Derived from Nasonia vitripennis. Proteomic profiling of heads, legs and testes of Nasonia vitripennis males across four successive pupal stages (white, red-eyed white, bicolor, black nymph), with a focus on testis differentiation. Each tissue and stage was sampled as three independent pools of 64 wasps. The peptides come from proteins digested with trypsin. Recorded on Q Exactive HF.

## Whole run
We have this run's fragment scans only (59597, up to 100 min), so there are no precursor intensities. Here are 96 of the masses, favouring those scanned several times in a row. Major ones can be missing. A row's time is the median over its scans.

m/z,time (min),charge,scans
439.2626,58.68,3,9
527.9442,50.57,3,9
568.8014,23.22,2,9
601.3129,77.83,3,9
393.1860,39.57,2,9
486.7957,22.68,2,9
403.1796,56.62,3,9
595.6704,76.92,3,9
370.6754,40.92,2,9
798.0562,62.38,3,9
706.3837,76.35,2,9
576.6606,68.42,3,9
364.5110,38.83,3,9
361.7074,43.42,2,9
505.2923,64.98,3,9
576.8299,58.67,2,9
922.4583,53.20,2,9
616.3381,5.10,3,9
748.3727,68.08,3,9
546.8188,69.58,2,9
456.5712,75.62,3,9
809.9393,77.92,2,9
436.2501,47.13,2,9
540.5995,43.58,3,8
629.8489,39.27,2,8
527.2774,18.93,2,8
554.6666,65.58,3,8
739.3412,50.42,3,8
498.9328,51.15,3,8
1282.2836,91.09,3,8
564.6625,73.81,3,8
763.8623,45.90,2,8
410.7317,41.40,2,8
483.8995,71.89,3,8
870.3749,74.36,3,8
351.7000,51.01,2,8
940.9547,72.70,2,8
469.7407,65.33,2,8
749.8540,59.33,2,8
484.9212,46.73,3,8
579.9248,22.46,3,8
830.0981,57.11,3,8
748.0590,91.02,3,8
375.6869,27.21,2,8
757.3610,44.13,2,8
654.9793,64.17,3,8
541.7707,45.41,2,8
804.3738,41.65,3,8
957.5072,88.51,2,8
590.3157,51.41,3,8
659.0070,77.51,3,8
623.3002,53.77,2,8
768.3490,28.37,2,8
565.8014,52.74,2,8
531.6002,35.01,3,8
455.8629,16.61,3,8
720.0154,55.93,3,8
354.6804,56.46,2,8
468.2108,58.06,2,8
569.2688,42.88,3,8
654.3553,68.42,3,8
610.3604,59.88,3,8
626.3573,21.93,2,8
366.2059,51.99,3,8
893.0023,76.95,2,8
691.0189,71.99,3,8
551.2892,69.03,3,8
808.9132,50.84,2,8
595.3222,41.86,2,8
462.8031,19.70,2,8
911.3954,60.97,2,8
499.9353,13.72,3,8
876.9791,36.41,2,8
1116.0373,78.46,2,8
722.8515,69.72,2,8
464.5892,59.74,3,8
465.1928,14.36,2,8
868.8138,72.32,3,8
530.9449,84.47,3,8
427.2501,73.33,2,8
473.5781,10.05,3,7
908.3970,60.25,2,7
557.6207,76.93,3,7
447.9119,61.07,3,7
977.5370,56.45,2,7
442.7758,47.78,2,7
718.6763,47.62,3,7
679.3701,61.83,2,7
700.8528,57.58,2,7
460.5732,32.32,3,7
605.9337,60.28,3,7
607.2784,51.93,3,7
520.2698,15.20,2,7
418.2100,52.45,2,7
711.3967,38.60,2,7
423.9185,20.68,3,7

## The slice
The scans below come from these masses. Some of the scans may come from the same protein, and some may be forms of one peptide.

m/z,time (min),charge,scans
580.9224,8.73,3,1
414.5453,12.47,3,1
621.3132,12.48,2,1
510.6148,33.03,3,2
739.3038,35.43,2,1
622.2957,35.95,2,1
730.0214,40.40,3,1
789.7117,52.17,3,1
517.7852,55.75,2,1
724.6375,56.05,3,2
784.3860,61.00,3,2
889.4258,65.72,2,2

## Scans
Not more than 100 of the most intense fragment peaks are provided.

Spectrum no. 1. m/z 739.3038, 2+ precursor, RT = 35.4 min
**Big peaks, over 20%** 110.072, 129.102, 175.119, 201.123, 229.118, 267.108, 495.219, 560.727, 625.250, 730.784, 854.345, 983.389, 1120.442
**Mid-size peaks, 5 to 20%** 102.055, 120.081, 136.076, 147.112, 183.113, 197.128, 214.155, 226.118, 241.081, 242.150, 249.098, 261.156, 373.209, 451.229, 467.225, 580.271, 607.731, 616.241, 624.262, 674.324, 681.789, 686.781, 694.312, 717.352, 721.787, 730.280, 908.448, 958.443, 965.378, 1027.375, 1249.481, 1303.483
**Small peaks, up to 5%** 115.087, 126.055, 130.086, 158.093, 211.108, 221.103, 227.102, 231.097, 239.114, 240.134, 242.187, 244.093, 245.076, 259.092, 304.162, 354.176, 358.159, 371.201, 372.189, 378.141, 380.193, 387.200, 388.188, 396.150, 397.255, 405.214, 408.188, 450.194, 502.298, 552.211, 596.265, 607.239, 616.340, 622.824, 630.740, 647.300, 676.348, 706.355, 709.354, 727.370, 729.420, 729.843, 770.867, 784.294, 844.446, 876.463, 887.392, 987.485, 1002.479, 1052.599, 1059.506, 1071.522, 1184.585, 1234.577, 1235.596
Proposed sequence: DLEHEC[+57.0215]NEFER
Confidence: 0.99
Protein: Glucosamine-6-phosphate isomerase (100115436, A0A7M7Q786)
Peak labels:
mz,ion
175.119,y1
304.162,y2
451.229,y3
580.271,y4
694.312,y5
854.345,y6
983.389,y7
1120.442,y8
560.727,y8^2+
1249.481,y9
625.250,y9^2+
681.789,y10^2+
229.118,b2
358.159,b3
495.219,b4
624.262,b5
784.294,b6
1027.375,b8
1303.483,b10
158.093,y1-NH3
965.378,y7-H2O
552.211,y8-NH3^2+
616.241,y9-H2O^2+
211.108,b2-H2O
201.123,a2
467.225,a4
596.265,a5
730.784,precursor-NH3^2+
239.114,internal EH-CO
244.093,internal NE
249.098,internal EH-H2O
267.108,internal EH
378.141,internal EHE-H2O
380.193,internal LEH
396.150,internal EHE
102.055,immonium E
110.072,immonium H
120.081,immonium F
Another precursor seems to contribute: EVDEQM[+15.9949]LNIQNK (2+, m/z 738.85): y1 147.112, y2 261.156, y4 502.298, y5 616.340, y6 729.420, y7 876.463

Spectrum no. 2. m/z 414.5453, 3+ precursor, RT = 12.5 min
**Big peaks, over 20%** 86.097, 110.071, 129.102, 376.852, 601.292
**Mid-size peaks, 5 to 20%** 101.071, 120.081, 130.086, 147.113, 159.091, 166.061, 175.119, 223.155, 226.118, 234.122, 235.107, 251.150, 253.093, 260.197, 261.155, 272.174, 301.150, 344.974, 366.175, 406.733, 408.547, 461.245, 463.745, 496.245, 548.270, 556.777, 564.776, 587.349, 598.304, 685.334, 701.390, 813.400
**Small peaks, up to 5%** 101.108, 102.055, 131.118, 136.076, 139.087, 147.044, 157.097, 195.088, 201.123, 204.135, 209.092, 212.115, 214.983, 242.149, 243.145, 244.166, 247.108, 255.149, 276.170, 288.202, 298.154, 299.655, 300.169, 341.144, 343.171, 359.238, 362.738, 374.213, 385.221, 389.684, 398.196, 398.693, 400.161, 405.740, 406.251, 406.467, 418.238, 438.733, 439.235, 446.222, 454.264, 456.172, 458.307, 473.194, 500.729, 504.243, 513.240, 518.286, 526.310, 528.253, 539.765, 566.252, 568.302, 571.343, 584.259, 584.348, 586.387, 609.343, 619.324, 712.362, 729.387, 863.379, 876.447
Proposed sequence: IHDFKPNENK
Confidence: 0.90
Protein: Glucosamine-6-phosphate isomerase (100115436, A0A7M7Q786)
Peak labels:
mz,ion
147.113,y1
261.155,y2
504.243,y4
601.292,y5
301.150,y5^2+
729.387,y6
876.447,y7
438.733,y7^2+
496.245,y8^2+
564.776,y9^2+
376.852,y9^3+
251.150,b2
366.175,b3
513.240,b4
548.270,b9^2+
129.102,y1-H2O
130.086,y1-NH3
243.145,y2-H2O
584.259,y5-NH3
712.362,y6-NH3
223.155,a2
408.547,precursor-H2O^3+
341.144,internal PNE
400.161,internal HDF
528.253,internal HDFK
86.097,immonium L/I
101.108,immonium K
102.055,immonium E
110.071,immonium H
120.081,immonium F
439.235,y7^2+ isotope

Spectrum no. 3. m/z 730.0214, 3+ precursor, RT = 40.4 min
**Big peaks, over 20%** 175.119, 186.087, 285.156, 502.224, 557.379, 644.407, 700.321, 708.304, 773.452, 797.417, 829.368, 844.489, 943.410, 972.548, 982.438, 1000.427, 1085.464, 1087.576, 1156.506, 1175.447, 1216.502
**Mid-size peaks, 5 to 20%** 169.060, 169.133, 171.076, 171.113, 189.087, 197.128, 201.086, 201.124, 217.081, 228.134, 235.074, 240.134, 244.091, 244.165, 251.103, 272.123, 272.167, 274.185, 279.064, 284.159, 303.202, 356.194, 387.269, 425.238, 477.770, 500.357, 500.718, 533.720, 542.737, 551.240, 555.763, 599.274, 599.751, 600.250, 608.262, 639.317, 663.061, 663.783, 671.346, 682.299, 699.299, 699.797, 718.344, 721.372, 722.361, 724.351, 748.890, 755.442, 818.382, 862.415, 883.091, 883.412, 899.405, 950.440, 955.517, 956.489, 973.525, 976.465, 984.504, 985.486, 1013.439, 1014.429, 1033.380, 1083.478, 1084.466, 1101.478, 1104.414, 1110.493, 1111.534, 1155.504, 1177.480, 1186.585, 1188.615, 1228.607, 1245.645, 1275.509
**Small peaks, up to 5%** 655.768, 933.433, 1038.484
Proposed sequence: TRDEPTENGTDQAESGLLVR
Confidence: 0.99
Protein: BTB domain-containing protein (A0A7M7IVG1)
Peak labels:
mz,ion
175.119,y1
274.185,y2
387.269,y3
500.357,y4
557.379,y5
644.407,y6
773.452,y7
844.489,y8
972.548,y9
1087.576,y10
1188.615,y11
1245.645,y12
502.224,b4
599.274,b5
700.321,b6
829.368,b7
943.410,b8
1000.427,b9
500.718,b9^2+
1101.478,b10
551.240,b10^2+
1216.502,b11
708.304,b13^2+
755.442,y7-H2O
955.517,y9-NH3
477.770,y9-H2O^2+
1228.607,y12-NH3
671.346,y13-H2O^2+
982.438,b9-H2O
1083.478,b10-H2O
1084.466,b10-NH3
542.737,b10-NH3^2+
599.751,b11-H2O^2+
600.250,b11-NH3^2+
663.783,b12-H2O^2+
699.299,b13-H2O^2+
699.797,b13-NH3^2+
724.351,precursor-NH3^3+
171.113,internal GL
189.087,internal TD-CO
201.086,internal AE
217.081,internal TD
244.091,internal EN

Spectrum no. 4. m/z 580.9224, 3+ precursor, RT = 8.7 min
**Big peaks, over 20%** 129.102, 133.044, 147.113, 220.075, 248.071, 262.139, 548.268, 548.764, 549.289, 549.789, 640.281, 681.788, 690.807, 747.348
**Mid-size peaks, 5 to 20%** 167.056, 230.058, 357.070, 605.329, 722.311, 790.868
Proposed sequence: C[+57.0215]SITGQEDKGC[+57.0215]KDDK
Confidence: 0.99
Protein: TIP41-like protein (100117020, A0A7M7H2U2)
Peak labels:
mz,ion
147.113,y1
262.139,y2
722.311,y6
640.281,y11^2+
690.807,y12^2+
747.348,y13^2+
790.868,y14^2+
248.071,b2
129.102,y1-H2O
230.058,b2-H2O
133.044,a1
220.075,a2

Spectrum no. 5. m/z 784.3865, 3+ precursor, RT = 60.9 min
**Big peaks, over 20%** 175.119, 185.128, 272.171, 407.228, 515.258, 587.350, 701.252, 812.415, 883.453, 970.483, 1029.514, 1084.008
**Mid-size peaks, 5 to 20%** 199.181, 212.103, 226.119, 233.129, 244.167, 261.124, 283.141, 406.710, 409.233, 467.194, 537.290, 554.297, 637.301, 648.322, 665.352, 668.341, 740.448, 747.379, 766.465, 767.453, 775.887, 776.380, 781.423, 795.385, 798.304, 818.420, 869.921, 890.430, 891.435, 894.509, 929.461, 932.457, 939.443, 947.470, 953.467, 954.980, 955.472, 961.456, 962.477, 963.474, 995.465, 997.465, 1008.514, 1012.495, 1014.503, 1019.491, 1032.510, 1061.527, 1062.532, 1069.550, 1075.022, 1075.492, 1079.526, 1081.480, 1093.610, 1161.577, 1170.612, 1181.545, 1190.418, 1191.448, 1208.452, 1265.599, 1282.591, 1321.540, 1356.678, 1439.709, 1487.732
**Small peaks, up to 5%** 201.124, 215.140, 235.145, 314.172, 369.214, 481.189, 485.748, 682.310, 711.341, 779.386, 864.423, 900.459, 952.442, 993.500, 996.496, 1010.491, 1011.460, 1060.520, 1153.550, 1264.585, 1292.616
Proposed sequence: AIEEGINHMWTVSAFQQHPR
Confidence: 0.99
Protein: Glucosamine-6-phosphate isomerase (100115436, A0A7M7Q786)
Peak labels:
mz,ion
175.119,y1
272.171,y2
409.233,y3
537.290,y4
665.352,y5
812.415,y6
406.710,y6^2+
883.453,y7
970.483,y8
485.748,y8^2+
1069.550,y9
1170.612,y10
1356.678,y11
1487.732,y12
869.921,y14^2+
954.980,y16^2+
1019.491,y17^2+
1084.008,y18^2+
185.128,b2
314.172,b3
864.423,b8
995.465,b9
1181.545,b10
1282.591,b11
648.322,y5-NH3
795.385,y6-NH3
953.467,y8-NH3
1010.491,y17-H2O^2+
1075.022,y18-H2O^2+
1075.492,y18-NH3^2+
1264.585,b11-H2O
1153.550,a10

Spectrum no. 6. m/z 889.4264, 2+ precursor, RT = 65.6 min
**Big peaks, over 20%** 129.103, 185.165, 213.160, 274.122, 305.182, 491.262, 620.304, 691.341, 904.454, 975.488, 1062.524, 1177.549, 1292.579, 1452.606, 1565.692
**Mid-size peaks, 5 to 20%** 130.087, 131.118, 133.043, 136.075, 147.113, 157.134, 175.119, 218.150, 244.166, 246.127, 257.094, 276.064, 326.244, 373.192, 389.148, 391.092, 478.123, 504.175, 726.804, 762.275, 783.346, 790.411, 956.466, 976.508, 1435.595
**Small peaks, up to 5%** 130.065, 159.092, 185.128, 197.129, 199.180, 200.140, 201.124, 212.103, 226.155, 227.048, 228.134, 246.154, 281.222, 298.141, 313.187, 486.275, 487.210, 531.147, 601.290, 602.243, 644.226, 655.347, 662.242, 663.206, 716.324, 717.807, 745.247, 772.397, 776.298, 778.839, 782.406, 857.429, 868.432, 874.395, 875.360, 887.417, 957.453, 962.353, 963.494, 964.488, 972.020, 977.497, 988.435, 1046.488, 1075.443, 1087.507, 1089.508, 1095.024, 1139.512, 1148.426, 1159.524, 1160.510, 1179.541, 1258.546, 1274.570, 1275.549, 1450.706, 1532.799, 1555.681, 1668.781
Proposed sequence: LVIC[+57.0215]DDSANVAEWSAK
Confidence: 0.99
Protein: Glucosamine-6-phosphate isomerase (100115436, A0A7M7Q786)
Peak labels:
mz,ion
147.113,y1
218.150,y2
305.182,y3
491.262,y4
620.304,y5
691.341,y6
790.411,y7
904.454,y8
975.488,y9
1062.524,y10
1177.549,y11
1292.579,y12
1452.606,y13
726.804,y13^2+
1565.692,y14
783.346,y14^2+
213.160,b2
326.244,b3
486.275,b4
716.324,b6
874.395,b8
988.435,b9
1087.507,b10
129.103,y1-H2O
130.087,y1-NH3
200.140,y2-H2O
201.124,y2-NH3
772.397,y7-H2O
1274.570,y12-H2O
1275.549,y12-NH3
717.807,y13-H2O^2+
185.165,a2
246.127,internal IC[+57.0215]-CO
274.122,internal IC[+57.0215]
276.064,internal C[+57.0215]D
373.192,internal VIC[+57.0215]
389.148,internal IC[+57.0215]D
391.092,internal C[+57.0215]DD
478.123,internal C[+57.0215]DDS
504.175,internal IC[+57.0215]DD
133.043,immonium C(cam)
159.092,immonium W

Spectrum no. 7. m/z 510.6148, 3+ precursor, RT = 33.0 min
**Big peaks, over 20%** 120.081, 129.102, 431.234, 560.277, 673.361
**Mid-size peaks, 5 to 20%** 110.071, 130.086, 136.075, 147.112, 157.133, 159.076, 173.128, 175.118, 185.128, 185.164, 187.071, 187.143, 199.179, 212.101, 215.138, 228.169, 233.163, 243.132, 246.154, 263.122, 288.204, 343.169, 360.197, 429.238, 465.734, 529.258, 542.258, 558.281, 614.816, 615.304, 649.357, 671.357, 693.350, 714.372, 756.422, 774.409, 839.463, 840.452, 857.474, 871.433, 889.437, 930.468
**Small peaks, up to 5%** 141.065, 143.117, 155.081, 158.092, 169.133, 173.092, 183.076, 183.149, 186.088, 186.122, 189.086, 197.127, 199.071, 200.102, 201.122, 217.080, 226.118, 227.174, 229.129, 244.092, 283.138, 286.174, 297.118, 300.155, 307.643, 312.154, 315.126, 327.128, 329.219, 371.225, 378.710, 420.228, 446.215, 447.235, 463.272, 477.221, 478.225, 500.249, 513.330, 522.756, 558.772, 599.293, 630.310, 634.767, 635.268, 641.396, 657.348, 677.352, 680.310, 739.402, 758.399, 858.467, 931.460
Proposed sequence: VKTLAQDTLEANAR
Confidence: 0.98
Protein: Glucosamine-6-phosphate isomerase (100115436, A0A7M7Q786)
Peak labels:
mz,ion
175.118,y1
246.154,y2
360.197,y3
431.234,y4
560.277,y5
673.361,y6
774.409,y7
889.437,y8
228.169,b2
329.219,b3
513.330,b5
641.396,b6
756.422,b7
378.710,b7^2+
857.474,b8
429.238,b8^2+
158.092,y1-NH3
229.129,y2-NH3
343.169,y3-NH3
542.258,y5-H2O
871.433,y8-H2O
500.249,y9-H2O^2+
739.402,b7-NH3
839.463,b8-H2O
840.452,b8-NH3
420.228,b8-H2O^2+
157.133,internal LA-CO
185.128,internal LA
186.088,internal AN
187.143,internal TL-CO
189.086,internal DT-CO
197.127,internal TL-H2O
199.071,internal DT-H2O
200.102,internal AQ
215.138,internal TL
217.080,internal DT
243.132,internal LE
244.092,internal QD
286.174,internal TLA
315.126,internal AQD

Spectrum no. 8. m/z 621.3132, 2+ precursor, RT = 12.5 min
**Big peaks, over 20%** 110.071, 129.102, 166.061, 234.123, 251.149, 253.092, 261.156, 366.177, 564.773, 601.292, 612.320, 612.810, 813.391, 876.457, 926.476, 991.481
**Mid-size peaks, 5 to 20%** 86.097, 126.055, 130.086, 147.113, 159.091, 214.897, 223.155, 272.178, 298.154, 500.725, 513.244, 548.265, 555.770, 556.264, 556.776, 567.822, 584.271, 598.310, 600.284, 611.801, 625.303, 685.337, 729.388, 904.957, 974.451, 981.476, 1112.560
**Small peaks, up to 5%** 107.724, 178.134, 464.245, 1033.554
Same neutral mass as scan 2, at another charge and at about the same time. The peaks in common include that scan's b4, b9^2+, y1, y2, y5, y6, y7 and y9^2+.
Proposed sequence: IHDFKPNENK
Confidence: 0.90
Protein: Glucosamine-6-phosphate isomerase (100115436, A0A7M7Q786)
Peak labels:
mz,ion
147.113,y1
261.156,y2
601.292,y5
729.388,y6
876.457,y7
991.481,y8
564.773,y9^2+
251.149,b2
366.177,b3
513.244,b4
981.476,b8
548.265,b9^2+
129.102,y1-H2O
130.086,y1-NH3
584.271,y5-NH3
974.451,y8-NH3
555.770,y9-H2O^2+
556.264,y9-NH3^2+
223.155,a2
253.092,internal HD
86.097,immonium L/I
110.071,immonium H
Another precursor seems to contribute: KWLQSHSQAR (2+, m/z 620.83): y6 685.337, y7 813.391, y8 926.476, y9 1112.560

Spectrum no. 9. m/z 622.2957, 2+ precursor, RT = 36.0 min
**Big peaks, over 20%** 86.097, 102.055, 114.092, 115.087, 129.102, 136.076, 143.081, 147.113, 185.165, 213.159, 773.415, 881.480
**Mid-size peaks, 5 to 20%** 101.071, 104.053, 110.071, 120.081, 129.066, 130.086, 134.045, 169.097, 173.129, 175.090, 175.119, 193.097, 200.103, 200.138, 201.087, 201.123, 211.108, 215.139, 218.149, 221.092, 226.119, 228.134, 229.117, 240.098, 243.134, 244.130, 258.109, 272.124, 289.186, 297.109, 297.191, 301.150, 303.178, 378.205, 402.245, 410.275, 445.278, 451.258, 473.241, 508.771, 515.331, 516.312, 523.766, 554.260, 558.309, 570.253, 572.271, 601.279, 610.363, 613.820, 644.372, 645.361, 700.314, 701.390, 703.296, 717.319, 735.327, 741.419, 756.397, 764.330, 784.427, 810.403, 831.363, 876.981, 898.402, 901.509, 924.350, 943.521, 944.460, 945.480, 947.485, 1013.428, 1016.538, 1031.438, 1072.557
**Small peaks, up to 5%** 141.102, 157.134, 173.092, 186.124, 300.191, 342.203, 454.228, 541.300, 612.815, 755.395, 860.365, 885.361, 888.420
Proposed sequence: LVEQAKDYYD
Confidence: 0.99
Protein: Glucosamine-6-phosphate isomerase (100115436, A0A7M7Q786)
Peak labels:
mz,ion
134.045,y1
297.109,y2
703.296,y5
1031.438,y8
213.159,b2
342.203,b3
541.300,b5
784.427,b7
947.485,b8
885.361,y7-NH3
1013.428,y8-H2O
185.165,a2
570.253,internal KDYY
86.097,immonium L/I
101.071,immonium Q
102.055,immonium E
136.076,immonium Y

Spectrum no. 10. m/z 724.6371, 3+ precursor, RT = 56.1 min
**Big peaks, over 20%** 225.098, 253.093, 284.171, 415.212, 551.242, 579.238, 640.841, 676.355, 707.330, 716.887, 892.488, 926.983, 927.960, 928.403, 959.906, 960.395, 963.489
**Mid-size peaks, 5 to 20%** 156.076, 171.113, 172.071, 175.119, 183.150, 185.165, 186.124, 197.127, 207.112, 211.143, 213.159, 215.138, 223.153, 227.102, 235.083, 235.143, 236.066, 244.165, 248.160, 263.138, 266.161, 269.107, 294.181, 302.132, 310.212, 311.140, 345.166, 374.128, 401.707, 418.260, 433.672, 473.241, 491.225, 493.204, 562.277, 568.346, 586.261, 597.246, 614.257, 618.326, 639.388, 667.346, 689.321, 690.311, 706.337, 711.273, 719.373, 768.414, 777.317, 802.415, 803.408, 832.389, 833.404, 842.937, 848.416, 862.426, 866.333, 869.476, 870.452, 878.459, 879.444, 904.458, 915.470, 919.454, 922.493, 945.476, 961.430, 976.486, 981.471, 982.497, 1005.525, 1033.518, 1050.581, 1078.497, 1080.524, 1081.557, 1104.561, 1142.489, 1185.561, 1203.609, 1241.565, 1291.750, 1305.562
Proposed sequence: DHPESYHYYM[+15.9949]YNNFFK isolated at M+1
Confidence: 0.65
Protein: Glucosamine-6-phosphate isomerase (100115436, A0A7M7Q786), if the peptide is right
Peak labels:
mz,ion
294.181,y2
832.389,y6
1142.489,y8
1305.562,y9
959.906,y14^2+
253.093,b2
866.333,b7
433.672,b7^2+
1078.497,y8-CH4SO
1241.565,y9-CH4SO
235.083,b2-H2O
711.273,b6-H2O
225.098,a2

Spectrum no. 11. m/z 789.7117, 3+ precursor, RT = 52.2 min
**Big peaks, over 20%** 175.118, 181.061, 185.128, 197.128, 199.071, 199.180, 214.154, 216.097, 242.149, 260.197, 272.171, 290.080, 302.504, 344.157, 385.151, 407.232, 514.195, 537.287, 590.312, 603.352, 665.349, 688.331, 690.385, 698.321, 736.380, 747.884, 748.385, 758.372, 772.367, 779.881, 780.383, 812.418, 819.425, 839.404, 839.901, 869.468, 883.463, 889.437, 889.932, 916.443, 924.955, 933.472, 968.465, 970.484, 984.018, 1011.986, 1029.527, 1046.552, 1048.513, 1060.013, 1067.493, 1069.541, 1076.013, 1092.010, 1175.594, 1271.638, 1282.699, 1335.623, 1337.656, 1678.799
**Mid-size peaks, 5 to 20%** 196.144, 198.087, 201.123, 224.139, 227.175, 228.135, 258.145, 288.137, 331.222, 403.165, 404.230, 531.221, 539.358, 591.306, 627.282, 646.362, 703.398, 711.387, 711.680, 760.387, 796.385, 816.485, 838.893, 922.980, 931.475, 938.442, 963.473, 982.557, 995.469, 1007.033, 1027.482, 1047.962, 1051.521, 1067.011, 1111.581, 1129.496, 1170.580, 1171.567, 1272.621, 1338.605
Relative to scan 5, this peptide measures about 15.98 Da heavier. Recurring here: scan 5's y1, y2, y4, y5, y6, y7, y8 and y9. Moved by the same mass, divided by the ion's charge: that scan's y17^2+ to 1027.482, y18^2+ to 1092.010.
Proposed sequence: AIEEGINHM[+15.9949]WTVSAFQQHPR
Confidence: 0.90
Protein: Glucosamine-6-phosphate isomerase (100115436, A0A7M7Q786)
Peak labels:
mz,ion
175.118,y1
272.171,y2
537.287,y4
665.349,y5
812.418,y6
883.463,y7
970.484,y8
1069.541,y9
1170.580,y10
1027.482,y17^2+
1092.010,y18^2+
185.128,b2
1060.013,y18-CH4SO^2+
Another precursor seems to contribute: SQQSSAVSDEEC[+57.0215]NKLISNLEK (3+, m/z 789.38): b2 216.097, b3 344.157, y5 590.312, y6 703.398, y7 816.485, y14 1678.799

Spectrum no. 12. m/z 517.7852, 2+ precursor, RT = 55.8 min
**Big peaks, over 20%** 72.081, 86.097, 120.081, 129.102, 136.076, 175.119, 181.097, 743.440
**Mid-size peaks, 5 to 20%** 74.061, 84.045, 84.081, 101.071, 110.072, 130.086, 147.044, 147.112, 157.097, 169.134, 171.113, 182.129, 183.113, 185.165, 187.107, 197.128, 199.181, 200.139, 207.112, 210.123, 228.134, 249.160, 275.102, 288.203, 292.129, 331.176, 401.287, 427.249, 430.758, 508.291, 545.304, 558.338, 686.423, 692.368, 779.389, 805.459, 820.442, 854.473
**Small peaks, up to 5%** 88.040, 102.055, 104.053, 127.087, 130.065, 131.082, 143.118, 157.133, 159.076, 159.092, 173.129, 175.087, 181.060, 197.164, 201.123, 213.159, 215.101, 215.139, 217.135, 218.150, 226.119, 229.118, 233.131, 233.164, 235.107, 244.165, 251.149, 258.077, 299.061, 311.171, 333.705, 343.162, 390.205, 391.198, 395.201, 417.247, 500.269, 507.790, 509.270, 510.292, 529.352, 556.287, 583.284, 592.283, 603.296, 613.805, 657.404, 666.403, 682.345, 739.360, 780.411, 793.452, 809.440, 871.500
Proposed sequence: YQGGIDILR
Confidence: 0.99
Protein: TIP41-like protein (100117020, A0A7M7H2U2)
Peak labels:
mz,ion
175.119,y1
288.203,y2
401.287,y3
686.423,y6
743.440,y7
871.500,y8
292.129,b2
854.473,y8-NH3
427.249,y8-H2O^2+
275.102,b2-NH3
509.270,precursor-NH3^2+
228.134,internal GGI
343.162,internal GGID
84.045,immonium Q-NH3
86.097,immonium L/I
88.040,immonium D
101.071,immonium Q
136.076,immonium Y

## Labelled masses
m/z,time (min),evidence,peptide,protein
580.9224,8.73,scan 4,C[+57.0215]SITGQEDKGC[+57.0215]KDDK,TIP41-like protein (A0A7M7H2U2)
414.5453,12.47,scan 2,IHDFKPNENK,Glucosamine-6-phosphate isomerase (A0A7M7Q786)
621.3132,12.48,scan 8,IHDFKPNENK,Glucosamine-6-phosphate isomerase (A0A7M7Q786)
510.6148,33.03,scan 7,VKTLAQDTLEANAR,Glucosamine-6-phosphate isomerase (A0A7M7Q786)
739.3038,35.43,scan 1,DLEHEC[+57.0215]NEFER,Glucosamine-6-phosphate isomerase (A0A7M7Q786)
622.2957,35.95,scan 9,LVEQAKDYYD,Glucosamine-6-phosphate isomerase (A0A7M7Q786)
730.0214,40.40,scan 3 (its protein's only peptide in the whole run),TRDEPTENGTDQAESGLLVR,BTB domain-containing protein (A0A7M7IVG1) (rests on one peptide)
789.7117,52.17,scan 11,AIEEGINHM[+15.9949]WTVSAFQQHPR,Glucosamine-6-phosphate isomerase (A0A7M7Q786)
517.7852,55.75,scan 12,YQGGIDILR,TIP41-like protein (A0A7M7H2U2)
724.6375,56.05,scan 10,DHPESYHYYM[+15.9949]YNNFFK isolated at M+1 (uncertain),"Glucosamine-6-phosphate isomerase (A0A7M7Q786), if the peptide is right"
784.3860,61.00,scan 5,AIEEGINHMWTVSAFQQHPR,Glucosamine-6-phosphate isomerase (A0A7M7Q786)
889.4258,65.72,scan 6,LVIC[+57.0215]DDSANVAEWSAK,Glucosamine-6-phosphate isomerase (A0A7M7Q786)

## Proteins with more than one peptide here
- Scans 1, 2, 5, 6, 7, 8, 9 and 11: 6 peptides of Glucosamine-6-phosphate isomerase (100115436, A0A7M7Q786). These scans cover residues 3-18, 24-33, 113-123, 159-172, 215-234 and 265-274 of its 274 residues. Scan 10 may belong here too.
- Scans 4 and 12: 2 peptides of TIP41-like protein (100117020, A0A7M7H2U2). These scans cover residues 6-14 and 41-55 of its 329 residues.